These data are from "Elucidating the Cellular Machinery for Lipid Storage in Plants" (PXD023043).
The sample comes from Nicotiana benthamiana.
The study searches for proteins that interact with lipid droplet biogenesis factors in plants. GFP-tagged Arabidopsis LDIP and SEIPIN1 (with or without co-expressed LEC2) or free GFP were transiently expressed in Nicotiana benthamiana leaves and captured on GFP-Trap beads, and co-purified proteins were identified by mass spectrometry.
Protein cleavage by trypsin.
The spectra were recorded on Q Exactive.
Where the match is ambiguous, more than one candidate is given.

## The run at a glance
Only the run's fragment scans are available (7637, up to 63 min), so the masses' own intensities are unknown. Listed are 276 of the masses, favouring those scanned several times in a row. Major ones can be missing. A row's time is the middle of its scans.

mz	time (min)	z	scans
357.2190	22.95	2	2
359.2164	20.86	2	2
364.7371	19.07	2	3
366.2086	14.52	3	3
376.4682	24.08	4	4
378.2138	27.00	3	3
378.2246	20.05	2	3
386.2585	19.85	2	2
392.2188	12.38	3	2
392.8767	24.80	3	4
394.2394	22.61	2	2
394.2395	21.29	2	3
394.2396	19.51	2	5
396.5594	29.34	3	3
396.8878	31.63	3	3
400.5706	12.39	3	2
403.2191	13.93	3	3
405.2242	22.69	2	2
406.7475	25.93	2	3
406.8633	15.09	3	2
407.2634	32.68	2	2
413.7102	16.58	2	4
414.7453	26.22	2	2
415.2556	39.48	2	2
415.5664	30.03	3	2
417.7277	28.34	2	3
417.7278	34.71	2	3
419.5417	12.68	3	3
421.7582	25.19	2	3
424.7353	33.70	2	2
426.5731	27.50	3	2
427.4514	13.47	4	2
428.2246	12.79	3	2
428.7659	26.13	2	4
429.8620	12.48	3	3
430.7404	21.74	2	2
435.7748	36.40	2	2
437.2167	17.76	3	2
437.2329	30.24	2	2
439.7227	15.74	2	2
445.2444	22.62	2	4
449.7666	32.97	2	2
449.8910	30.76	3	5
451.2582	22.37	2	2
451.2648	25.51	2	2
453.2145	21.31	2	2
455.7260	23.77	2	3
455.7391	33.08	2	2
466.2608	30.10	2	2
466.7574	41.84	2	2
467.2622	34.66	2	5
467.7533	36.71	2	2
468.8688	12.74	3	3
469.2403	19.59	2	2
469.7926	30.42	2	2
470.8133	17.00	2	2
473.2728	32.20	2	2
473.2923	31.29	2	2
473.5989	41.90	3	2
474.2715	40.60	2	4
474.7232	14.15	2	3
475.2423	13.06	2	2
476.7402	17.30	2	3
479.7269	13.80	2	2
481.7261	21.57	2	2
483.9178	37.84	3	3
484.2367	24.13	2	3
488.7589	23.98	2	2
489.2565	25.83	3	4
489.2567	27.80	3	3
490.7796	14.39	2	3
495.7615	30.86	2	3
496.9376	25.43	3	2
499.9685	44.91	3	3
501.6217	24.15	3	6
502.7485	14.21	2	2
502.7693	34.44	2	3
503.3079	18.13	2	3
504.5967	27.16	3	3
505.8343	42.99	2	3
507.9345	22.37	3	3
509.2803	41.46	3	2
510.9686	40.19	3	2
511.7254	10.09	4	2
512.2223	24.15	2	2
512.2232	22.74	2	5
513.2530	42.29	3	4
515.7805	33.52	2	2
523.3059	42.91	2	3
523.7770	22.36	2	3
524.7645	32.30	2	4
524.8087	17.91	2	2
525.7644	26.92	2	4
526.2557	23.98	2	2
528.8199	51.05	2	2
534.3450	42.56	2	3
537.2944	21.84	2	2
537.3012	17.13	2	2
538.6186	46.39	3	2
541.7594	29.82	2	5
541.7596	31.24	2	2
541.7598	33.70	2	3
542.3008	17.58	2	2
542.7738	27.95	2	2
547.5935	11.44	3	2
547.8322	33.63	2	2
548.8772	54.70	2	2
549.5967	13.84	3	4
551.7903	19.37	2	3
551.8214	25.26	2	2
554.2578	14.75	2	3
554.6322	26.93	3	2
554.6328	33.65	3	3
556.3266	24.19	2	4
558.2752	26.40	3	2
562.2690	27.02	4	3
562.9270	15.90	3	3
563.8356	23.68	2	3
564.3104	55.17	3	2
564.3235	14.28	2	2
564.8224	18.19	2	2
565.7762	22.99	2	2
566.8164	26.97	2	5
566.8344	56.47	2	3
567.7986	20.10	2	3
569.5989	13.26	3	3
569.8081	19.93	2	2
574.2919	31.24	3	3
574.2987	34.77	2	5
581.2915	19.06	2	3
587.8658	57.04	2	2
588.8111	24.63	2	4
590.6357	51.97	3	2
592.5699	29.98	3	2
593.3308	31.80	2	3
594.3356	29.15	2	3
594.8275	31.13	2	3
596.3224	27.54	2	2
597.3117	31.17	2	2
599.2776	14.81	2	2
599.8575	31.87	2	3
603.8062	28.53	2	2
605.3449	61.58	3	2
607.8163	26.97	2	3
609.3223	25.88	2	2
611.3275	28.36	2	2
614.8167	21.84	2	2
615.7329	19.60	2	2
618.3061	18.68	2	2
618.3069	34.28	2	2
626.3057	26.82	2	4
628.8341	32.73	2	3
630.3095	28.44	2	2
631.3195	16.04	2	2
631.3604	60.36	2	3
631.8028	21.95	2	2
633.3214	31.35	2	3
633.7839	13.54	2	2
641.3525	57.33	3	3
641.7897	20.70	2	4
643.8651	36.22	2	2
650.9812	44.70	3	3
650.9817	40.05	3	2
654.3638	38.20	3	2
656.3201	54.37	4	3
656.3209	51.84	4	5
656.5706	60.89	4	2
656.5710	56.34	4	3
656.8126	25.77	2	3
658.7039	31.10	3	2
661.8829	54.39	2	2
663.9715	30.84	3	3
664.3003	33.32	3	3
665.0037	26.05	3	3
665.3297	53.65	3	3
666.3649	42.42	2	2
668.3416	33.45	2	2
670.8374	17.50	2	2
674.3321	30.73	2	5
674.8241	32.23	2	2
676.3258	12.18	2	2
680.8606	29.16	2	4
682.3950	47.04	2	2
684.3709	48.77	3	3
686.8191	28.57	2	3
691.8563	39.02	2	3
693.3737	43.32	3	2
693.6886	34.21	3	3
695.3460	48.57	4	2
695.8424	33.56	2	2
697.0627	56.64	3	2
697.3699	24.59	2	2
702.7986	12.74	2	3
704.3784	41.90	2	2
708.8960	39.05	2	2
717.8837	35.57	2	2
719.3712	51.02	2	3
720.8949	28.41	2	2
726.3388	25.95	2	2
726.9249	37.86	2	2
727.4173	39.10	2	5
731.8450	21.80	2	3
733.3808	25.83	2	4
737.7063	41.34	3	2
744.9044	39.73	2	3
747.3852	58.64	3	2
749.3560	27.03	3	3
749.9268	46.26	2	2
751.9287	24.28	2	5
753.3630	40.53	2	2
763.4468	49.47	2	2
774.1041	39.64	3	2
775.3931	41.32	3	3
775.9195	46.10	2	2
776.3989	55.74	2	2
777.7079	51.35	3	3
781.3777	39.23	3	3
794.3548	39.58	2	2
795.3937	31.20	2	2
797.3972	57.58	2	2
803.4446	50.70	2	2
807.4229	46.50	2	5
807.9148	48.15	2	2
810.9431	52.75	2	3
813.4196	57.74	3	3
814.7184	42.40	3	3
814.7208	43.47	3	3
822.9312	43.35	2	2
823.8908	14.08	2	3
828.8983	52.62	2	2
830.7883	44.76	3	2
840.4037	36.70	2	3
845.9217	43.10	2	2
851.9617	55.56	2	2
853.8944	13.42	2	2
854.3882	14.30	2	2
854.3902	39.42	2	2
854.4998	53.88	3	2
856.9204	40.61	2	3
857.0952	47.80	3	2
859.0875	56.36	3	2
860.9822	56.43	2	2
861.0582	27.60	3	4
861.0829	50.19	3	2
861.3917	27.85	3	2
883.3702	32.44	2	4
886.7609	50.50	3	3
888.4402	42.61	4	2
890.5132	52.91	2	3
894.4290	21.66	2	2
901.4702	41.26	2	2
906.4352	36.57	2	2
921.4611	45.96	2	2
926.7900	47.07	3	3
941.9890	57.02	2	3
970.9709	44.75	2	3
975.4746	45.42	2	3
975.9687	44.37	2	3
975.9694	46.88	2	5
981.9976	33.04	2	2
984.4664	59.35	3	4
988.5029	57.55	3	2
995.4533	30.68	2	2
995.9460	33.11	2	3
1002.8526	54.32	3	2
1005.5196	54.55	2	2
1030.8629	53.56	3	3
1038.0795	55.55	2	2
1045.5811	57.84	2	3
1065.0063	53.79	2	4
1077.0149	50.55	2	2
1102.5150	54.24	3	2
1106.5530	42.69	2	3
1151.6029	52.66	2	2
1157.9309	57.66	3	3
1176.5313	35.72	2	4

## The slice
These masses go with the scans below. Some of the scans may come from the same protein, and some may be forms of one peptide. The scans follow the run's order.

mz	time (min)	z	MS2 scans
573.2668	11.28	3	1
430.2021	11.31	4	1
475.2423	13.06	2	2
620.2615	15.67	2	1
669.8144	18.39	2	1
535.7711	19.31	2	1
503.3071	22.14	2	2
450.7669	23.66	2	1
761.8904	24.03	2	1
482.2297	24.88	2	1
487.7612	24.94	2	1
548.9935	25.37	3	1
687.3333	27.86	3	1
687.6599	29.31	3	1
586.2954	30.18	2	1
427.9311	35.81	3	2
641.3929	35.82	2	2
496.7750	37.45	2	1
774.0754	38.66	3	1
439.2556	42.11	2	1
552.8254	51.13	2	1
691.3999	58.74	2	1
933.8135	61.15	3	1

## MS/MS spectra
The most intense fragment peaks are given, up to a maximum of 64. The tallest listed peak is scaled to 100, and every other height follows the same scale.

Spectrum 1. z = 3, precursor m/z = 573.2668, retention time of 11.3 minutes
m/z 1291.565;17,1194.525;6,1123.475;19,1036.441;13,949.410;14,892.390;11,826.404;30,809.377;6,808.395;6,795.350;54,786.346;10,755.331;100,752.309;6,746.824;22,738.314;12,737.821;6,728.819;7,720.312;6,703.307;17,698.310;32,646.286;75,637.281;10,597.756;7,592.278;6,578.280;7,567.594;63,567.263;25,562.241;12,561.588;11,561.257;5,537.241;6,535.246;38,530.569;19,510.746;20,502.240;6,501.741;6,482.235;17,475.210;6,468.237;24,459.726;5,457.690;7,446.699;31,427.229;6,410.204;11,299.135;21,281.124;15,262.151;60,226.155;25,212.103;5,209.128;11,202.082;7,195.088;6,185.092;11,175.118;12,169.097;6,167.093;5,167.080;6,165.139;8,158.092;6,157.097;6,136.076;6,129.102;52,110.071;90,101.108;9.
Labelled peaks: 175.118: y_1 +R; 262.151: y_2 +S; 535.246: y_5 +GSE; 698.310: y_6 +Y; 755.331: y_7 +G; 892.390: y_8 +H; 446.699: y_8^2; 949.410: y_9 +G; 475.210: y_9^2; 1036.441: y_10 +S; 1123.475: y_11 +S; 562.241: y_11^2; 597.756: y_12^2 +A; 1291.565: y_13 +P; 646.286: y_13^2; 703.307: y_14^2 +N; 746.824: y_15^2 +S; 795.350: y_16^2 +P; 530.569: y_16^3; 226.155: b_2 +KP; 157.097: b_3^2 +S; 427.229: b_4 +N; 826.404: b_9; 482.235: b_10^2 +H; 510.746: b_11^2 +G; 592.278: b_12^2 +Y; 728.819: b_15^2 +GSE; 158.092: y_1-NH3; 637.281: y_13-H2O^2; 737.821: y_15-H2O^2; 786.346: y_16-H2O^2; 209.128: b_2-NH3; 410.204: b_4-NH3; 808.395: b_9-H2O; 809.377: b_9-NH3; 501.741: b_11-H2O^2; 720.312: b_15-NH3^2; 101.108: a_1; 567.263: precursor-H2O^3; 567.594: precursor-NH3^3; 167.080: PS-H2O internal; 167.093: GH-CO internal; 169.097: PA internal; 185.092: PS internal; 195.088: GH internal; 202.082: SN internal; 212.103: NP internal; 281.124: PSN-H2O internal; 299.135: PSN internal; 537.241: PASSGH internal; 110.071: imm H; 136.076: imm Y; 502.240: b_11-H2O^2 13C
Shortlist:
1. KPSNPASSGHGYGSESR (confident)

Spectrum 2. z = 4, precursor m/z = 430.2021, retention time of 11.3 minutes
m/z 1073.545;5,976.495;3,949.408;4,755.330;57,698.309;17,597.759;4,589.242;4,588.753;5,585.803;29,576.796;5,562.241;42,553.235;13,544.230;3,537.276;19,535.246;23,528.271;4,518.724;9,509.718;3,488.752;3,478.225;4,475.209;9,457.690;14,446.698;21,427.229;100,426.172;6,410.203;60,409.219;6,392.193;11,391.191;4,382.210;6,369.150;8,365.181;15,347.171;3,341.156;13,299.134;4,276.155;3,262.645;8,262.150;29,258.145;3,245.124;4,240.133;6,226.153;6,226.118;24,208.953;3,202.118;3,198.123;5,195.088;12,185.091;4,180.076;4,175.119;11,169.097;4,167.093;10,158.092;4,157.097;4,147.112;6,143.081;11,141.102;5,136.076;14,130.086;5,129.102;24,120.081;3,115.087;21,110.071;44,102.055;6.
Same neutral mass as scan 1, in a different charge state and at about the same time. Recurring here: scan 1's y_5, y_6, y_7, y_8^2, y_9, y_9^2, y_11^2 and y_12^2.
Labelled peaks: 175.119: y_1 +R; 262.150: y_2 +S; 391.191: y_3 +E; 478.225: y_4 +S; 535.246: y_5 +G; 698.309: y_6 +Y; 755.330: y_7 +G; 446.698: y_8^2 +H; 949.408: y_9 +G; 475.209: y_9^2; 518.724: y_10^2 +S; 562.241: y_11^2 +S; 597.759: y_12^2 +A; 226.153: b_2 +KP; 157.097: b_3^2 +S; 427.229: b_4 +N; 262.645: b_5^2 +P; 158.092: y_1-NH3; 245.124: y_2-NH3; 509.718: y_10-H2O^2; 553.235: y_11-H2O^2; 588.753: y_12-H2O^2; 589.242: y_12-NH3^2; 409.219: b_4-H2O; 410.203: b_4-NH3; 141.102: PA-CO internal; 167.093: GH-CO internal; 169.097: PA internal; 185.091: PS internal; 195.088: GH internal; 299.134: PSN internal; 369.150: SSGH internal; 102.055: imm E; 110.071: imm H; 136.076: imm Y
Shortlist:
1. KPSNPASSGHGYGSESR (confident)

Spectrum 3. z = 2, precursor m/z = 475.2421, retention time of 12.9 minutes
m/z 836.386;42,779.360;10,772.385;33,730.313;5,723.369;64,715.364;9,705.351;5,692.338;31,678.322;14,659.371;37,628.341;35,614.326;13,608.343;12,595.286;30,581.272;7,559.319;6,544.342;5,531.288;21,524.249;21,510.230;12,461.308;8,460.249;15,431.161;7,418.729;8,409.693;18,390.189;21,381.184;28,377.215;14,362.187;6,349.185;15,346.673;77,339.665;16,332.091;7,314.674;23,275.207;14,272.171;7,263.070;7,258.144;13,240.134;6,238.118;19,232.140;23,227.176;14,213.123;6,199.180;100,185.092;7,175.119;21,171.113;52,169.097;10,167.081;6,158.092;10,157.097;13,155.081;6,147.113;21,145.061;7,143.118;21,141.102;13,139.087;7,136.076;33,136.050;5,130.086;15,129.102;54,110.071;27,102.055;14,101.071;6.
Labelled peaks: 175.119: y_1 +R; 377.215: y_3 +TT; 524.249: y_4 +M[+15.9949]; 595.286: y_5 +A; 692.338: y_6 +P; 346.673: y_6^2; 390.189: y_7^2 +S; 836.386: y_8 +G; 171.113: b_2 +IG; 258.144: b_3 +S; 158.092: y_1-NH3; 460.249: y_4-CH4SO; 531.288: y_5-CH4SO; 628.341: y_6-CH4SO; 314.674: y_6-CH4SO^2; 381.184: y_7-H2O^2; 409.693: y_8-H2O^2; 240.134: b_3-H2O; 143.118: a_2
Shortlist:
1. IGSPAM[+15.9949]TTR (confident)

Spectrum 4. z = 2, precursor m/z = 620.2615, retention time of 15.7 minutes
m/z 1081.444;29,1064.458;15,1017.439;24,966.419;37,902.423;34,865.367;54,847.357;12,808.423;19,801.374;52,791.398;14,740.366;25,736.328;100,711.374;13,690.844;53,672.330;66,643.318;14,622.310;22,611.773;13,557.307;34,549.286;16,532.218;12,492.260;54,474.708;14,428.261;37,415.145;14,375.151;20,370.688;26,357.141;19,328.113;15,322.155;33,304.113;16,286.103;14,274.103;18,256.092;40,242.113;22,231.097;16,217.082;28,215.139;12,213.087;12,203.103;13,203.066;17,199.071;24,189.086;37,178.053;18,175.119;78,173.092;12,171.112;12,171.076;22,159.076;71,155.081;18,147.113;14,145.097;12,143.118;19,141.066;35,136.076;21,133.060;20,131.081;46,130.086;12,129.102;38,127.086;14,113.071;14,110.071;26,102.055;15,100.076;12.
Labelled peaks: 175.119: y_1 +R; 322.155: y_2 +M[+15.9949]; 492.260: y_4 +GI; 736.328: y_6 +DE; 865.367: y_7 +E; 966.419: y_8 +T; 1081.444: y_9 +D; 159.076: b_2 +AS; 274.103: b_3 +D; 375.151: b_4 +T; 428.261: y_4-CH4SO; 557.307: y_5-CH4SO; 672.330: y_6-CH4SO; 801.374: y_7-CH4SO; 847.357: y_7-H2O; 902.423: y_8-CH4SO; 474.708: y_8-H2O^2; 532.218: y_9-H2O^2; 141.066: b_2-H2O; 256.092: b_3-H2O; 357.141: b_4-H2O; 131.081: a_2; 286.103: SDT-H2O internal; 304.113: SDT internal; 102.055: imm E
Shortlist:
1. ASDTEDEGIM[+15.9949]R (confident)

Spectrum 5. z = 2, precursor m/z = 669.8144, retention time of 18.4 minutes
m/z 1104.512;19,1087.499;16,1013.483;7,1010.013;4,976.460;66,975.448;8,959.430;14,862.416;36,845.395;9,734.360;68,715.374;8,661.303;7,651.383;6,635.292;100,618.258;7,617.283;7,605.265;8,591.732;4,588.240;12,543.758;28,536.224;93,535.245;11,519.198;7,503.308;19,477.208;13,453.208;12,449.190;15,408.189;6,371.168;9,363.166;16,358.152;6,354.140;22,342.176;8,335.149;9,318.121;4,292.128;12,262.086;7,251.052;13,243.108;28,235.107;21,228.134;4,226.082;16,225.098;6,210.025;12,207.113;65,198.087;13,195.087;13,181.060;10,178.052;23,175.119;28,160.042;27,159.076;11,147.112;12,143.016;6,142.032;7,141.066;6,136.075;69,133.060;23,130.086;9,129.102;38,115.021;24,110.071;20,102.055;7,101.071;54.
Labelled peaks: 175.119: y_1 +R; 335.149: y_2 +C[+57.0215]; 449.190: y_3 +N; 536.224: y_4 +S; 635.292: y_5 +V; 734.360: y_6 +V; 862.416: y_7 +Q; 976.460: y_8 +N; 1104.512: y_9 +Q; 235.107: b_2 +AY; 363.166: b_3 +Q; 477.208: b_4 +N; 605.265: b_5 +Q; 318.121: y_2-NH3; 519.198: y_4-NH3; 617.283: y_5-H2O; 845.395: y_7-NH3; 959.430: y_8-NH3; 1087.499: y_9-NH3; 543.758: y_9-H2O^2; 588.240: b_5-NH3; 207.113: a_2; 661.303: precursor-NH3^2; 228.134: QV internal; 243.108: QN internal; 292.128: YQ internal; 342.176: NQV internal; 371.168: QNQ internal; 101.071: imm Q; 136.075: imm Y
Shortlist:
1. AYQNQVVSNC[+57.0215]R (confident)

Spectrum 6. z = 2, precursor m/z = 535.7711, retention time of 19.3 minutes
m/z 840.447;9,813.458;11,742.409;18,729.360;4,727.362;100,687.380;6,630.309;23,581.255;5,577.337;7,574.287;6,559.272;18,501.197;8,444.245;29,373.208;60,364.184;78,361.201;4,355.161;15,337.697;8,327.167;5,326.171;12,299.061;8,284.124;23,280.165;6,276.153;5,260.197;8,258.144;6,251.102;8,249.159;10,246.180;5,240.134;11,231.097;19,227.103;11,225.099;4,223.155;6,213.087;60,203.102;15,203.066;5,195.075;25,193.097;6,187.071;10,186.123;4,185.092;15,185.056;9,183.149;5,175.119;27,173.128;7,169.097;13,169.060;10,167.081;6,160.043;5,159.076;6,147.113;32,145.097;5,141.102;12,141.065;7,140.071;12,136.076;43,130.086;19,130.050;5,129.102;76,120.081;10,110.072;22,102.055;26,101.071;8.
Labelled peaks: 147.113: y_1 +K; 276.153: y_2 +E; 373.208: y_3 +P; 444.245: y_4 +A; 559.272: y_5 +D; 630.309: y_6 +A; 727.362: y_7 +P; 364.184: y_7^2; 840.447: y_8 +L; 231.097: b_2 +ET; 129.102: y_1-H2O; 130.086: y_1-NH3; 258.144: y_2-H2O; 213.087: b_2-H2O; 326.171: b_3-H2O; 102.055: a_1; 203.102: a_2; 141.102: PA-CO internal; 159.076: AD-CO internal; 169.097: PA internal; 187.071: AD internal; 227.103: PE internal; 284.124: PAD internal; 355.161: PADA internal; 581.255: PADAPE internal
Shortlist:
1. ETLPADAPEK (confident)

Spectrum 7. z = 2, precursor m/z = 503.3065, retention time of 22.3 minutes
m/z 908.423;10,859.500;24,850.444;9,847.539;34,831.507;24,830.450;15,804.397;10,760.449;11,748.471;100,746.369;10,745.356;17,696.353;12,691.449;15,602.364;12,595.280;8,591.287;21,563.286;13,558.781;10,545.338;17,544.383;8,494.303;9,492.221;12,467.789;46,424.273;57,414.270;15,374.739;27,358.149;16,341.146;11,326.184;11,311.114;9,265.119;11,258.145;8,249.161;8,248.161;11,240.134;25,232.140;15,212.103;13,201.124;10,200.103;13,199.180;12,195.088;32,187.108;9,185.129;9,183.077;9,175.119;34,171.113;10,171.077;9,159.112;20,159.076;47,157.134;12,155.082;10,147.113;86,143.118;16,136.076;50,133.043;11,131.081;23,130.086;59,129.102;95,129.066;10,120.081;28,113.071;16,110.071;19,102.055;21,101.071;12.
Labelled peaks: 147.113: y_1 +K; 748.471: y_6; 374.739: y_6^2; 171.113: b_2 +LG; 258.145: b_3 +S; 859.500: b_8; 129.102: y_1-H2O; 130.086: y_1-NH3; 240.134: b_3-H2O; 143.118: a_2; 831.507: a_8; 494.303: precursor-H2O^2; 101.071: imm Q; 120.081: imm F
Shortlist:
1. LGSKQVFVK (doubtful)

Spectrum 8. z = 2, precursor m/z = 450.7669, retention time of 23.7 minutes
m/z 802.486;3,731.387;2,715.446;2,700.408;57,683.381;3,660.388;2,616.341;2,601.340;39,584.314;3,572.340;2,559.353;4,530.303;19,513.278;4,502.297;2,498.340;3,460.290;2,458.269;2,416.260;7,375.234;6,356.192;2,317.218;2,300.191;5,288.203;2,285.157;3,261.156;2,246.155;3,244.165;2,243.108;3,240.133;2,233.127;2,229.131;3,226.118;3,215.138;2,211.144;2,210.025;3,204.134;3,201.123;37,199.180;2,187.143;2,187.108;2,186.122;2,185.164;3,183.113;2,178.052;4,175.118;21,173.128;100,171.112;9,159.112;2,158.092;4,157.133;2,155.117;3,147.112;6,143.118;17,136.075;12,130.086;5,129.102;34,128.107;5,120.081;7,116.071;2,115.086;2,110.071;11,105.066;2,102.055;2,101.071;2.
Labelled peaks: 175.118: y_1 +R; 246.155: y_2 +A; 416.260: y_4 +GL; 530.303: y_5 +N; 601.340: y_6 +A; 700.408: y_7 +V; 201.123: b_2 +SI; 300.191: b_3 +V; 158.092: y_1-NH3; 229.131: y_2-NH3; 513.278: y_5-NH3; 584.314: y_6-NH3; 683.381: y_7-NH3; 183.113: b_2-H2O; 173.128: a_2; 143.118: VA-CO internal; 171.112: VA internal; 243.108: ANG internal; 285.157: VAN internal; 356.192: ANGL internal
Shortlist:
1. SIVANGLAR (confident)

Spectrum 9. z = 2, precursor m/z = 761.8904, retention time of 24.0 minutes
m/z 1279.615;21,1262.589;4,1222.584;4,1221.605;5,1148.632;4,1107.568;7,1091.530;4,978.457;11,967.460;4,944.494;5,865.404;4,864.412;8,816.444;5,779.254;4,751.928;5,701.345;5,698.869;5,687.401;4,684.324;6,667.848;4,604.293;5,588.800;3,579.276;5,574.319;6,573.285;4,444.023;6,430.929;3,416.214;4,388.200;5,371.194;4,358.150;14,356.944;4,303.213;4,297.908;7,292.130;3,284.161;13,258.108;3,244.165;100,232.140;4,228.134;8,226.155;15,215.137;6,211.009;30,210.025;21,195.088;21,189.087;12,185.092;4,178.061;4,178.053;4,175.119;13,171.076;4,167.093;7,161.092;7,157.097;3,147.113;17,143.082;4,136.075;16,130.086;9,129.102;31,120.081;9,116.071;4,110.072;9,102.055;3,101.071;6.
Labelled peaks: 147.113: y_1 +K; 244.165: y_2 +P; 574.319: y_5 +SKD; 687.401: y_6 +I; 816.444: y_7 +E; 1107.568: y_9 +YQ; 1221.605: y_10 +N; 667.848: y_11^2 +L; 189.087: b_2 +ST; 416.214: b_4 +LN; 579.276: b_5 +Y; 1279.615: b_11; 129.102: y_1-H2O; 130.086: y_1-NH3; 226.155: y_2-H2O; 171.076: b_2-H2O; 284.161: b_3-H2O; 1262.589: b_11-NH3; 161.092: a_2; 215.137: TL internal; 228.134: LN internal; 258.108: QE internal; 292.130: YQ internal; 371.194: QEI internal; 101.071: imm Q; 102.055: imm E; 136.075: imm Y
Shortlist:
1. STLNYQEISKDPK (confident)

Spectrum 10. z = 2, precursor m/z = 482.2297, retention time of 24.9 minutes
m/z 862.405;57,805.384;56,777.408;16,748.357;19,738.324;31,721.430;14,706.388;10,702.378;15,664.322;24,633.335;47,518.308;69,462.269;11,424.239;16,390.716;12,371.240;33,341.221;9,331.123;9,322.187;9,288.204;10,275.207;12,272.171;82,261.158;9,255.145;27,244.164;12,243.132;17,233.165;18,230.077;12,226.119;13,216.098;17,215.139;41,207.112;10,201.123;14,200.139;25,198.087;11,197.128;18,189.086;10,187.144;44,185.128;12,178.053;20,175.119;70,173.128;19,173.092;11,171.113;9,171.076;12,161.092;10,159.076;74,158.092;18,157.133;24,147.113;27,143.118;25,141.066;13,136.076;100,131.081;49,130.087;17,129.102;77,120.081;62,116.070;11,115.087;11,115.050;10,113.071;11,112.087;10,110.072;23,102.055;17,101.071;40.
Labelled peaks: 175.119: y_1 +R; 272.171: y_2 +P; 371.240: y_3 +V; 518.308: y_4 +F; 633.335: y_5 +D; 748.357: y_6 +D; 805.384: y_7 +G; 862.405: y_8 +G; 159.076: b_2 +TG; 216.098: b_3 +G; 331.123: b_4 +D; 158.092: y_1-NH3; 255.145: y_2-NH3; 141.066: b_2-H2O; 198.087: b_3-H2O; 131.081: a_2; 115.050: GG internal; 197.128: VP internal; 230.077: GGD internal; 112.087: imm R-NH3; 120.081: imm F
Shortlist:
1. TGGDDFVPR (confident)

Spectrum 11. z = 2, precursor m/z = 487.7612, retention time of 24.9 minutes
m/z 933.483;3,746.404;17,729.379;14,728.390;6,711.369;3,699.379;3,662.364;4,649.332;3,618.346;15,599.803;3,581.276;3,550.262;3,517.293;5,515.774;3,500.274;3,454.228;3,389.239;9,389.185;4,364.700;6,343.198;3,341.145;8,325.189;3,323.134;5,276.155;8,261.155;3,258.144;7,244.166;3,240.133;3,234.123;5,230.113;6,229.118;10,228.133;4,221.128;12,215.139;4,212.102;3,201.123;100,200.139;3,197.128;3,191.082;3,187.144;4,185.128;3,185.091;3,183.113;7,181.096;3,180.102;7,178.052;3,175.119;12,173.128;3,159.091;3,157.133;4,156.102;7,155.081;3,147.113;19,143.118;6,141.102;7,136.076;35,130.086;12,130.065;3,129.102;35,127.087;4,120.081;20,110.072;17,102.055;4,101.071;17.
Labelled peaks: 147.113: y_1 +K; 276.155: y_2 +E; 389.239: y_3 +L; 517.293: y_4 +Q; 618.346: y_5 +T; 746.404: y_6 +Q; 229.118: b_2 +DI; 129.102: y_1-H2O; 130.086: y_1-NH3; 258.144: y_2-H2O; 500.274: y_4-NH3; 728.390: y_6-H2O; 729.379: y_6-NH3; 364.700: y_6-H2O^2; 201.123: a_2; 212.102: QT-H2O internal; 230.113: QT internal; 325.189: IQT-H2O internal; 343.198: IQT internal; 101.071: imm Q; 102.055: imm E
Shortlist:
1. DIQTQLEK (confident)

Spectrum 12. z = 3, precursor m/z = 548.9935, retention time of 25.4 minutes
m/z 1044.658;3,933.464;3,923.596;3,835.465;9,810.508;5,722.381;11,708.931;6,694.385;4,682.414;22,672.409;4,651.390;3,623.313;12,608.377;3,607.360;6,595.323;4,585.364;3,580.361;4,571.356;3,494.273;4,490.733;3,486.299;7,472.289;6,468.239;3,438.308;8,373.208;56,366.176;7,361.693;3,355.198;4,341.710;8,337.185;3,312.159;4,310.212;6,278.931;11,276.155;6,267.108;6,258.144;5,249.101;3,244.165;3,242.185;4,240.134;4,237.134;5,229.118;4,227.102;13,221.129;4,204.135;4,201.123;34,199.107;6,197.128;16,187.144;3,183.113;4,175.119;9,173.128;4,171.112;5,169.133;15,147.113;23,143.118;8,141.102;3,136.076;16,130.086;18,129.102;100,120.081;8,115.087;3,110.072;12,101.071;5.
Labelled peaks: 147.113: y_1 +K; 276.155: y_2 +E; 373.208: y_3 +P; 585.364: y_5 +VI; 682.414: y_6 +P; 341.710: y_6^2; 810.508: y_7 +K; 923.596: y_8 +I; 580.361: y_10^2 +HV; 708.931: y_12^2 +KE; 229.118: b_2 +DL; 623.313: b_5 +KEH; 312.159: b_5^2; 722.381: b_6 +V; 361.693: b_6^2; 835.465: b_7 +I; 129.102: y_1-H2O; 130.086: y_1-NH3; 258.144: y_2-H2O; 355.198: y_3-H2O; 571.356: y_10-H2O^2; 201.123: a_2; 694.385: a_6; 169.133: PV-CO internal; 197.128: PV internal; 199.107: PE-CO internal; 227.102: PE internal; 237.134: HV internal; 242.185: LK internal; 267.108: EH internal; 310.212: PVI internal; 366.176: EHV internal; 438.308: VIKP internal; 494.273: KEHV internal; 110.072: imm H
Shortlist:
1. DLKEHVIKPVIPEK (confident)

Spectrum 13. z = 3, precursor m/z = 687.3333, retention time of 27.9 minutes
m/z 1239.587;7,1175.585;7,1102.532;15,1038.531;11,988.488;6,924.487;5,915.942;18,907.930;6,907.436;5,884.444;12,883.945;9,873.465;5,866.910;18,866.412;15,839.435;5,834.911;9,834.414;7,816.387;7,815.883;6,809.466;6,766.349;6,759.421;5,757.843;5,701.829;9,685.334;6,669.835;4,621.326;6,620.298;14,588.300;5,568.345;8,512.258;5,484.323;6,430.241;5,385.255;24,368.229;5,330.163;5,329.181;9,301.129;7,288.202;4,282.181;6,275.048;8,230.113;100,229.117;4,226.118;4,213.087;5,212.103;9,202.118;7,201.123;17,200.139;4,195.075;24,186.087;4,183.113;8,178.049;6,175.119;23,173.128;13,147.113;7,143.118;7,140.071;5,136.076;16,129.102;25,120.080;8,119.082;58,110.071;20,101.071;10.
Labelled peaks: 175.119: y_1 +R; 288.202: y_2 +L; 385.255: y_3 +P; 484.323: y_4 +V; 759.421: y_7 +GAM[+15.9949]; 873.465: y_8 +N; 988.488: y_9 +D; 1102.532: y_10 +N; 1239.587: y_11 +H; 620.298: y_11^2; 701.829: y_12^2 +Y; 766.349: y_13^2 +E; 815.883: y_14^2 +V; 866.412: y_15^2 +T; 915.942: y_16^2 +V; 230.113: b_2 +TQ; 329.181: b_3 +V; 368.229: y_3-NH3; 809.466: y_8-CH4SO; 924.487: y_9-CH4SO; 1038.531: y_10-CH4SO; 1175.585: y_11-CH4SO; 588.300: y_11-CH4SO^2; 669.835: y_12-CH4SO^2; 757.843: y_13-NH3^2; 834.414: y_15-CH4SO^2; 883.945: y_16-CH4SO^2; 907.436: y_16-NH3^2; 212.103: b_2-H2O; 213.087: b_2-NH3; 202.118: a_2; 173.128: VT-CO internal; 183.113: VT-H2O internal; 201.123: VT internal; 229.117: VE internal; 301.129: YH internal; 330.163: TVE internal; 101.071: imm Q; 110.071: imm H; 136.076: imm Y; 816.387: y_14^2 13C; 834.911: y_15-CH4SO^2 13C; 866.910: y_15^2 13C; 884.444: y_16-CH4SO^2 13C
Shortlist:
1. TQVTVEYHNDNGAM[+15.9949]VPLR (confident)

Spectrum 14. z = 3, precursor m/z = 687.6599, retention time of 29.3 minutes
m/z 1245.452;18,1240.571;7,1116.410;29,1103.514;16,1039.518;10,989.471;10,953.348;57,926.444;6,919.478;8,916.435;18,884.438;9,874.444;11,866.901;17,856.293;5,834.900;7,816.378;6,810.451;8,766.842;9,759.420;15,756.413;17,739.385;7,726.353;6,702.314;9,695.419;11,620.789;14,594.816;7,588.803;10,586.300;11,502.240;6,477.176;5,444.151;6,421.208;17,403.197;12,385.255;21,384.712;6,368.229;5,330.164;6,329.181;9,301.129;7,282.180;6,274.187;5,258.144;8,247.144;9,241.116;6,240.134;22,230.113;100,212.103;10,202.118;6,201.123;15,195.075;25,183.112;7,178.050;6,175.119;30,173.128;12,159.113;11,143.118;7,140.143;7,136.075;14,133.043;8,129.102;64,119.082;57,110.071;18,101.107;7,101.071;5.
Relative to scan 13, this peptide measures about 0.98 Da heavier. The peaks in common include scan 13's b_2, b_3, y_1, y_3 and y_7. Shifted by that mass, divided by the ion's charge: that scan's y_8 to 874.444, y_9 to 989.471, y_10 to 1103.514, y_11 to 1240.571, y_11^2 to 620.789.
Labelled peaks: 175.119: y_1 +R; 385.255: y_3 +PL; 759.420: y_7; 874.444: y_8 +N[+0.9840]; 989.471: y_9 +D; 1103.514: y_10 +N; 1240.571: y_11 +H; 620.789: y_11^2; 766.842: y_13^2 +EY; 816.378: y_14^2 +V; 866.901: y_15^2 +T; 916.435: y_16^2 +V; 230.113: b_2 +TQ; 329.181: b_3 +V; 368.229: y_3-NH3; 695.419: y_7-CH4SO; 810.451: y_8-CH4SO; 1039.518: y_10-CH4SO; 834.900: y_15-CH4SO^2; 884.438: y_16-CH4SO^2; 212.103: b_2-H2O; 202.118: a_2; 330.164: TVE internal; 101.071: imm Q; 110.071: imm H; 136.075: imm Y
Shortlist:
1. TQVTVEYHNDN[+0.9840]GAM[+15.9949]VPLR (confident)

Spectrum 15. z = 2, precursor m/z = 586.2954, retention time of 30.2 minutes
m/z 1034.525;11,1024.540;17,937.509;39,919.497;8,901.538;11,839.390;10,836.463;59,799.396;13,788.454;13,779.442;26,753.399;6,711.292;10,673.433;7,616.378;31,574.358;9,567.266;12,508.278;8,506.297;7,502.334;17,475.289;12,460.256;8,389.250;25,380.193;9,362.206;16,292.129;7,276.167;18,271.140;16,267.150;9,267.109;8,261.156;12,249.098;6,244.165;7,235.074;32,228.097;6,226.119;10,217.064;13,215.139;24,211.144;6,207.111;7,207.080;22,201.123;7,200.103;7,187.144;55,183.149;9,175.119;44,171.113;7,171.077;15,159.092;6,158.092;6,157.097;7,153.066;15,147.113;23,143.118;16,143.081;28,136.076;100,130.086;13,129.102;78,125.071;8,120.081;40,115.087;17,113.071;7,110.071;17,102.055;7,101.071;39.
Labelled peaks: 175.119: y_1 +R; 276.167: y_2 +T; 389.250: y_3 +L; 502.334: y_4 +I; 616.378: y_5 +N; 779.442: y_6 +Y; 836.463: y_7 +G; 937.509: y_8 +T; 1024.540: y_9 +S; 235.074: b_2 +M[+15.9949]S; 158.092: y_1-NH3; 919.497: y_8-H2O; 460.256: y_8-H2O^2; 171.077: b_2-CH4SO; 217.064: b_2-H2O; 207.080: a_2; 187.144: LT-CO internal; 215.139: LT internal; 136.076: imm Y
Shortlist:
1. M[+15.9949]STGYNILTR (confident)

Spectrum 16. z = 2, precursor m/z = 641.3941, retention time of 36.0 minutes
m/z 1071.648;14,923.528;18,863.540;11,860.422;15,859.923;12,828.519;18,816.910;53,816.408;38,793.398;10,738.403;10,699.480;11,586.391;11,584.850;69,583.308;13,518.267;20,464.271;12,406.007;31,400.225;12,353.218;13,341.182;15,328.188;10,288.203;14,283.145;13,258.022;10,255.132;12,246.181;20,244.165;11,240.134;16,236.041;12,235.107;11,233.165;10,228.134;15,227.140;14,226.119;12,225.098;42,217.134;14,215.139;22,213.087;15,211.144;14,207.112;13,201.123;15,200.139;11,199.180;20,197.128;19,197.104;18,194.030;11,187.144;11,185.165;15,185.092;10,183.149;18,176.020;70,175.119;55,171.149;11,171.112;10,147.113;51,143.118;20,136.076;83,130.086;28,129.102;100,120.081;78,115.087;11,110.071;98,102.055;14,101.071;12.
Labelled peaks: 147.113: y_1 +K; 246.181: y_2 +V; 586.391: y_5 +LNI; 699.480: y_6 +I; 828.519: y_7 +E; 1071.648: y_9 +DK; 584.850: y_10^2 +P; 211.144: b_2 +IP; 583.308: b_5 +DKE; 129.102: y_1-H2O; 130.086: y_1-NH3; 183.149: a_2; 102.055: imm E
Shortlist:
1. IPDKEILNIVK (confident)

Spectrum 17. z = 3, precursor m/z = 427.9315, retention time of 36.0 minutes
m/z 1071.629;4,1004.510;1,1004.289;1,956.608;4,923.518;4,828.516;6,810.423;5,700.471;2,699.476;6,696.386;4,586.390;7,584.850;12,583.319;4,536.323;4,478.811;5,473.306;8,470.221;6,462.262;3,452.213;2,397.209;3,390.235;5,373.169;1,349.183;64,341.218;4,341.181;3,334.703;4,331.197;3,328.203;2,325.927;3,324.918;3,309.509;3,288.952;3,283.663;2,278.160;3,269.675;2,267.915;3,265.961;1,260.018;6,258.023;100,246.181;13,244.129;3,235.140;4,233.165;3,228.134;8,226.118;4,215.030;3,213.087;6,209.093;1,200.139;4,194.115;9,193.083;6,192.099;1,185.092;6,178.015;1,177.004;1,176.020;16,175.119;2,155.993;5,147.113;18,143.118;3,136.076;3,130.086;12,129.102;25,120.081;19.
The same neutral mass as scan 16, in a different charge state and at about the same time. Shared peaks include scan 16's y_1, y_2, y_5, y_6, y_7, y_9 and y_10^2.
Labelled peaks: 147.113: y_1 +K; 246.181: y_2 +V; 473.306: y_4 +NI; 586.390: y_5 +L; 699.476: y_6 +I; 828.516: y_7 +E; 956.608: y_8 +K; 478.811: y_8^2; 1071.629: y_9 +D; 536.323: y_9^2; 584.850: y_10^2 +P; 390.235: y_10^3; 696.386: b_6; 923.518: b_8 +LN; 462.262: b_8^2; 129.102: y_1-H2O; 130.086: y_1-NH3; 341.181: PDK internal; 341.218: ILN internal; 373.169: DKE internal; 470.221: PDKE internal
Shortlist:
1. IPDKEILNIVK (confident)

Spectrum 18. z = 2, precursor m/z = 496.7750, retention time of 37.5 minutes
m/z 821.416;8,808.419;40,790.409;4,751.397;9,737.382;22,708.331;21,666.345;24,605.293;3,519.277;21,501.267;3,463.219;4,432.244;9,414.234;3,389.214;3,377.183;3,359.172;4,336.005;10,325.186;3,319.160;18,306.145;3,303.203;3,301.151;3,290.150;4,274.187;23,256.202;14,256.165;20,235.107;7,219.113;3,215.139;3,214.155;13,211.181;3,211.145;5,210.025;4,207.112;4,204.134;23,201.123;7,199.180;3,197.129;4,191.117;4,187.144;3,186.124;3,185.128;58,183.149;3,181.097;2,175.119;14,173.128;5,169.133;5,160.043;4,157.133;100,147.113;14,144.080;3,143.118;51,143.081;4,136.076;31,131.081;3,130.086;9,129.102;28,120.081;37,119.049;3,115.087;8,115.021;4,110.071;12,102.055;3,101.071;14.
Labelled peaks: 147.113: y_1 +K; 204.134: y_2 +G; 319.160: y_3 +D; 432.244: y_4 +L; 519.277: y_5 +S; 666.345: y_6 +F; 737.382: y_7 +A; 808.419: y_8 +A; 185.128: b_2 +AL; 256.165: b_3 +A; 129.102: y_1-H2O; 130.086: y_1-NH3; 186.124: y_2-H2O; 301.151: y_3-H2O; 414.234: y_4-H2O; 501.267: y_5-H2O; 790.409: y_8-H2O; 157.133: a_2; 115.087: AA-CO internal; 143.081: AA internal; 173.128: SL-CO internal; 191.117: AF-CO internal; 201.123: SL internal; 207.112: FS-CO internal; 219.113: AF internal; 235.107: FS internal; 290.150: AAF internal; 306.145: AFS internal; 377.183: AAFS internal; 463.219: FSLD internal; 120.081: imm F
Shortlist:
1. ALAAFSLDGK (confident)

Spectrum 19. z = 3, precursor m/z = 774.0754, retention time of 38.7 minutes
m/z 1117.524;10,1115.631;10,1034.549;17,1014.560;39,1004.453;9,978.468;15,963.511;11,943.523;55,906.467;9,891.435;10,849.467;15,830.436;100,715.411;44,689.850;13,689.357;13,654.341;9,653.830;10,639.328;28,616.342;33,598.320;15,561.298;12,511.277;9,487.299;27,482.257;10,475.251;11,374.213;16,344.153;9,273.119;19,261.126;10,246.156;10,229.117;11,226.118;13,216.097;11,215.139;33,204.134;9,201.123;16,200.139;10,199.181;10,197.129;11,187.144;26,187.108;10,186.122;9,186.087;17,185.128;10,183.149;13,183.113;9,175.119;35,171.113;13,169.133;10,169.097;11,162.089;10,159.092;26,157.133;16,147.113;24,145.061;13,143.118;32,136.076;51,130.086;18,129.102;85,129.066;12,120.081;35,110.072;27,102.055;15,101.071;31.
Labelled peaks: 175.119: y_1 +R; 246.156: y_2 +A; 487.299: y_4 +IQ; 616.342: y_5 +E; 715.411: y_6 +V; 830.436: y_7 +D; 943.523: y_8 +I; 1014.560: y_9 +A; 261.126: b_2 +IM[+15.9949]; 374.213: b_3 +I; 511.277: b_4 +H; 639.328: b_5 +Q; 849.467: b_7 +PL; 963.511: b_9 +GG; 482.257: b_9^2; 1034.549: b_10 +A; 561.298: b_11^2 +S; 653.830: b_13^2 +GQ; 689.357: b_14^2 +A; 197.129: b_2-CH4SO; 129.066: GA internal; 143.118: LG-CO internal; 145.061: SG internal; 157.133: AI-CO internal; 171.113: LG internal; 185.128: AI internal; 186.087: GQ internal; 201.123: ID-CO internal; 216.097: GAS internal; 226.118: QP internal; 229.117: ID internal; 273.119: SGQ internal; 101.071: imm Q; 102.055: imm E; 110.072: imm H
Shortlist:
1. IM[+15.9949]IHQPLGGASGQAIDVEIQAR (confident)

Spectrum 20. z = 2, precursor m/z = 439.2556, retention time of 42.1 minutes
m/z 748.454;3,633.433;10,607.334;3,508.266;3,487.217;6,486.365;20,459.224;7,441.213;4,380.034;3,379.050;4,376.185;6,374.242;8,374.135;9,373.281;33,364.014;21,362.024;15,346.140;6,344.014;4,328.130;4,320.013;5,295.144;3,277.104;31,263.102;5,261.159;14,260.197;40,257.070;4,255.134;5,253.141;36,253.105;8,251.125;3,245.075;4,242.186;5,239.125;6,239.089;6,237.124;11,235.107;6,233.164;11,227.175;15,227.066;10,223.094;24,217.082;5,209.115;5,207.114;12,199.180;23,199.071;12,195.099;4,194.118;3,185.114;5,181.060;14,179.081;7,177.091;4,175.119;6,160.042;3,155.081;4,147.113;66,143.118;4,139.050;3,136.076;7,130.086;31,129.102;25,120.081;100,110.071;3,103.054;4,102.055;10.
Labelled peaks: 147.113: y_1 +K; 260.197: y_2 +I; 373.281: y_3 +L; 486.365: y_4 +L; 633.433: y_5 +F; 748.454: y_6 +D; 245.075: b_2 +ED; 129.102: y_1-H2O; 130.086: y_1-NH3; 242.186: y_2-H2O; 227.066: b_2-H2O; 374.135: b_3-H2O; 487.217: b_4-H2O; 102.055: a_1; 217.082: a_2; 199.180: LL-CO internal; 227.175: LL internal; 233.164: FL-CO internal; 235.107: DF-CO internal; 261.159: FL internal; 263.102: DF internal; 374.242: FLL internal; 376.185: DFL internal; 120.081: imm F
Shortlist:
1. EDFLLIK (confident)

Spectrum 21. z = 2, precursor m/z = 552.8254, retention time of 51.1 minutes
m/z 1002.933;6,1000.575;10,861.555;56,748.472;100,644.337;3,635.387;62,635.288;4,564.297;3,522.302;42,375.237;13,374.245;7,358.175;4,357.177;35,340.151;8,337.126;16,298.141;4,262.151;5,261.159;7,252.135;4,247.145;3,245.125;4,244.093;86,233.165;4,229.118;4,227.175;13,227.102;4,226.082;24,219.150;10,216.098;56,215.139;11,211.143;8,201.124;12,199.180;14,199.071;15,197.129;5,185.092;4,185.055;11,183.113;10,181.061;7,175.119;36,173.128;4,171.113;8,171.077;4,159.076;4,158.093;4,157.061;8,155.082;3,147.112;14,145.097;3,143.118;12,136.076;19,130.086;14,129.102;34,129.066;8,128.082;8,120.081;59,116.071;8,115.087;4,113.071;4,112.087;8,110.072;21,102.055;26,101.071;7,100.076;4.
Labelled peaks: 175.119: y_1 +R; 262.151: y_2 +S; 375.237: y_3 +L; 522.302: y_4 +F; 635.387: y_5 +L; 748.472: y_6 +L; 861.555: y_7 +I; 244.093: b_2 +NE; 357.177: b_3 +I; 158.093: y_1-NH3; 245.125: y_2-NH3; 226.082: b_2-H2O; 340.151: b_3-NH3; 216.098: a_2; 173.128: LS-CO internal; 183.113: LS-H2O internal; 199.180: IL-CO internal; 201.124: LS internal; 227.175: IL internal; 233.165: LF-CO internal; 261.159: LF internal; 374.245: LLF internal; 102.055: imm E; 112.087: imm R-NH3; 120.081: imm F
Shortlist:
1. NEILLFLSR (confident)

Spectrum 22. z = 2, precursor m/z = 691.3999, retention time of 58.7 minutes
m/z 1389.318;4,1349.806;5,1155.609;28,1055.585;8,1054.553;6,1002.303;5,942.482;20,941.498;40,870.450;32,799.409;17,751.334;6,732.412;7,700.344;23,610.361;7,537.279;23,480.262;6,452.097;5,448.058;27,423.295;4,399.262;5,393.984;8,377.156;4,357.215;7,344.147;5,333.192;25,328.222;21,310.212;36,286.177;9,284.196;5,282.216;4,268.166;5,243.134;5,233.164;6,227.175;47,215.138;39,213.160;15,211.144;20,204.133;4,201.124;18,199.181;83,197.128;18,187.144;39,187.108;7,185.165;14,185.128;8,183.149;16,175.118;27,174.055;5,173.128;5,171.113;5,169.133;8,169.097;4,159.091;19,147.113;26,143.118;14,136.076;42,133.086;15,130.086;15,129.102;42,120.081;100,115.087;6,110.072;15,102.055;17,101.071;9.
Labelled peaks: 147.113: y_1 +K; 333.192: y_2 +W; 480.262: y_3 +F; 537.279: y_4 +G; 700.344: y_5 +Y; 799.409: y_6 +V; 870.450: y_7 +A; 941.498: y_8 +A; 1054.553: y_9 +L; 1155.609: y_10 +T; 227.175: b_2 +LL; 328.222: b_3 +T; 129.102: y_1-H2O; 130.086: y_1-NH3; 310.212: b_3-H2O; 423.295: b_4-H2O; 199.181: a_2; 143.118: AV-CO internal; 171.113: AV internal; 185.128: LA internal; 187.144: LT-CO internal; 197.128: LT-H2O internal; 215.138: LT internal; 268.166: TLA-H2O internal; 286.177: TLA internal; 357.215: TLAA internal; 399.262: LTLA internal; 120.081: imm F; 136.076: imm Y; 159.091: imm W
Shortlist:
1. LLTLAAVYGFWK (confident)

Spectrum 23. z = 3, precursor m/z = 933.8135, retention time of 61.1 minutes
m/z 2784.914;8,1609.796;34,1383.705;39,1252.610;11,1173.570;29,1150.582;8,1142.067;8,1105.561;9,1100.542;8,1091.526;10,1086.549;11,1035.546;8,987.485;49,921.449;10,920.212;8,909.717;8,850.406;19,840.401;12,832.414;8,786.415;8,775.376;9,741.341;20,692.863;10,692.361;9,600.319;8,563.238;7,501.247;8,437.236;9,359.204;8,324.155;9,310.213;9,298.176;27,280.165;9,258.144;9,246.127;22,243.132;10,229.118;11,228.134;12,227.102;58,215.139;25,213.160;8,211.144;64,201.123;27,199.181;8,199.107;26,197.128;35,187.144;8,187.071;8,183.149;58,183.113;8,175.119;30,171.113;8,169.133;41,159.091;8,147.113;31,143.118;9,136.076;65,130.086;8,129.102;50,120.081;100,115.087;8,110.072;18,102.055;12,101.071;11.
Labelled peaks: 147.113: y_1 +K; 741.341: y_7; 840.401: y_8 +V; 987.485: y_9 +F; 1086.549: y_10 +V; 1173.570: y_11 +S; 1383.705: y_13 +PL; 692.361: y_13^2; 1609.796: y_15 +PE; 1100.542: y_21^2; 501.247: b_4; 600.319: b_5 +V; 850.406: b_7 +SY; 921.449: b_8 +A; 129.102: y_1-H2O; 130.086: y_1-NH3; 832.414: b_7-H2O; 246.127: a_2; 280.165: PLS-H2O internal; 298.176: PLS internal; 324.155: PEP internal; 437.236: PEPL internal; 101.071: imm Q; 102.055: imm E; 120.081: imm F; 136.076: imm Y; 692.863: y_13^2 13C
Shortlist:
1. C[+57.0215]IVQVSYAIGVPEPLSVFVDTYGTGK (fairly confident)

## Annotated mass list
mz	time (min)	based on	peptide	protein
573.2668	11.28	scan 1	KPSNPASSGHGYGSESR	Heterogeneous nuclear ribonucleoprotein 1-like (A0A1U7W5C3)
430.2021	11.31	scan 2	KPSNPASSGHGYGSESR	Heterogeneous nuclear ribonucleoprotein 1-like (A0A1U7W5C3)
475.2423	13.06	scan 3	IGSPAM[+15.9949]TTR	Serine hydroxymethyltransferase (A0A1S3WXP0)
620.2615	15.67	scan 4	ASDTEDEGIM[+15.9949]R	Protein argonaute 4-like (A0A1U7X5P4)
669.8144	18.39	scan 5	AYQNQVVSNC[+57.0215]R	Serine hydroxymethyltransferase (A0A1S3WXP0)
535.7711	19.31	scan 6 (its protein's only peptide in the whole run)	ETLPADAPEK	acid phosphatase (A0A1U7XWJ3) (rests on one peptide)
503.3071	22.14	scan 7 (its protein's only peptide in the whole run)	LGSKQVFVK (only a guess)	CHD3-type chromatin-remodeling factor PICKLE-like (A0AC58TZ88), if the peptide is right (rests on one peptide)
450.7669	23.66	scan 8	SIVANGLAR	S-adenosylmethionine synthase (A0A1U7W6T8)
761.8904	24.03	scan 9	STLNYQEISKDPK	ATP-dependent Clp protease proteolytic subunit (A0A1U7Y432)
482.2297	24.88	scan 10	TGGDDFVPR	Protein argonaute 4-like (A0A1U7X5P4)
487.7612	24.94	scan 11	DIQTQLEK	a variant or close relative of 60S ribosomal protein L3-2 (A0A1U7WQT2)
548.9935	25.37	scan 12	DLKEHVIKPVIPEK	S-adenosylmethionine synthase (A0A1U7W6T8)
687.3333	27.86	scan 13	TQVTVEYHNDNGAM[+15.9949]VPLR	S-adenosylmethionine synthase (A0A1U7W6T8)
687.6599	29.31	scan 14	TQVTVEYHNDN[+0.9840]GAM[+15.9949]VPLR	S-adenosylmethionine synthase (A0A1U7W6T8)
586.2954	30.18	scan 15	M[+15.9949]STGYNILTR	Proteasome subunit beta (A0A1S4BQK3)
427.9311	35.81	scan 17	IPDKEILNIVK	S-adenosylmethionine synthase (A0A1U7W6T8)
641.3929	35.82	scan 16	IPDKEILNIVK	S-adenosylmethionine synthase (A0A1U7W6T8)
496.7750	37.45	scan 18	ALAAFSLDGK	Serine hydroxymethyltransferase (A0A1S3WXP0)
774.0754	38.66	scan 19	IM[+15.9949]IHQPLGGASGQAIDVEIQAR	ATP-dependent Clp protease proteolytic subunit (A0A1U7Y432)
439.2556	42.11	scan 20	EDFLLIK	60S ribosomal protein L3-2 (A0A1U7WQT2)
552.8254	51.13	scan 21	NEILLFLSR	Sucrose synthase (A0A1U7VDT1)
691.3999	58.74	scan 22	LLTLAAVYGFWK	Sucrose synthase (A0A1U7VDT1)
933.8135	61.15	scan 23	C[+57.0215]IVQVSYAIGVPEPLSVFVDTYGTGK	S-adenosylmethionine synthase (A0A1U7W6T8)

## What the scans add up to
- Scans 3, 5 and 18: 3 peptides of Serine hydroxymethyltransferase (LOC107759094, A0A1S3WXP0, Nicotiana tabacum). These scans cover residues 153-162, 370-380 and 447-455 of its 525 residues.
- Scans 4 and 10: 2 peptides of Protein argonaute 4-like (LOC104233311, A0A1U7X5P4, Nicotiana sylvestris). These scans cover residues 463-471 and 691-701 of its 906 residues.
- Scans 8, 12, 13, 14, 16, 17 and 23: 5 peptides of S-adenosylmethionine synthase (LOC104223225, A0A1U7W6T8, Nicotiana sylvestris). These scans cover residues 170-187, 209-222, 292-300 and 302-338 of its 393 residues.
- Scans 9 and 19: 2 peptides of ATP-dependent Clp protease proteolytic subunit (LOC104244219, A0A1U7Y432, Nicotiana sylvestris). These scans cover residues 202-223 and 289-301 of its 314 residues.
- Scans 11 and 20: 2 peptides of 60S ribosomal protein L3-2 (LOC104231064, A0A1U7WQT2, Nicotiana sylvestris) or of its close relatives.
- Scans 21 and 22: 2 peptides of Sucrose synthase (LOC104212806, A0A1U7VDT1, Nicotiana sylvestris). These scans cover residues 25-33 and 760-771 of its 805 residues.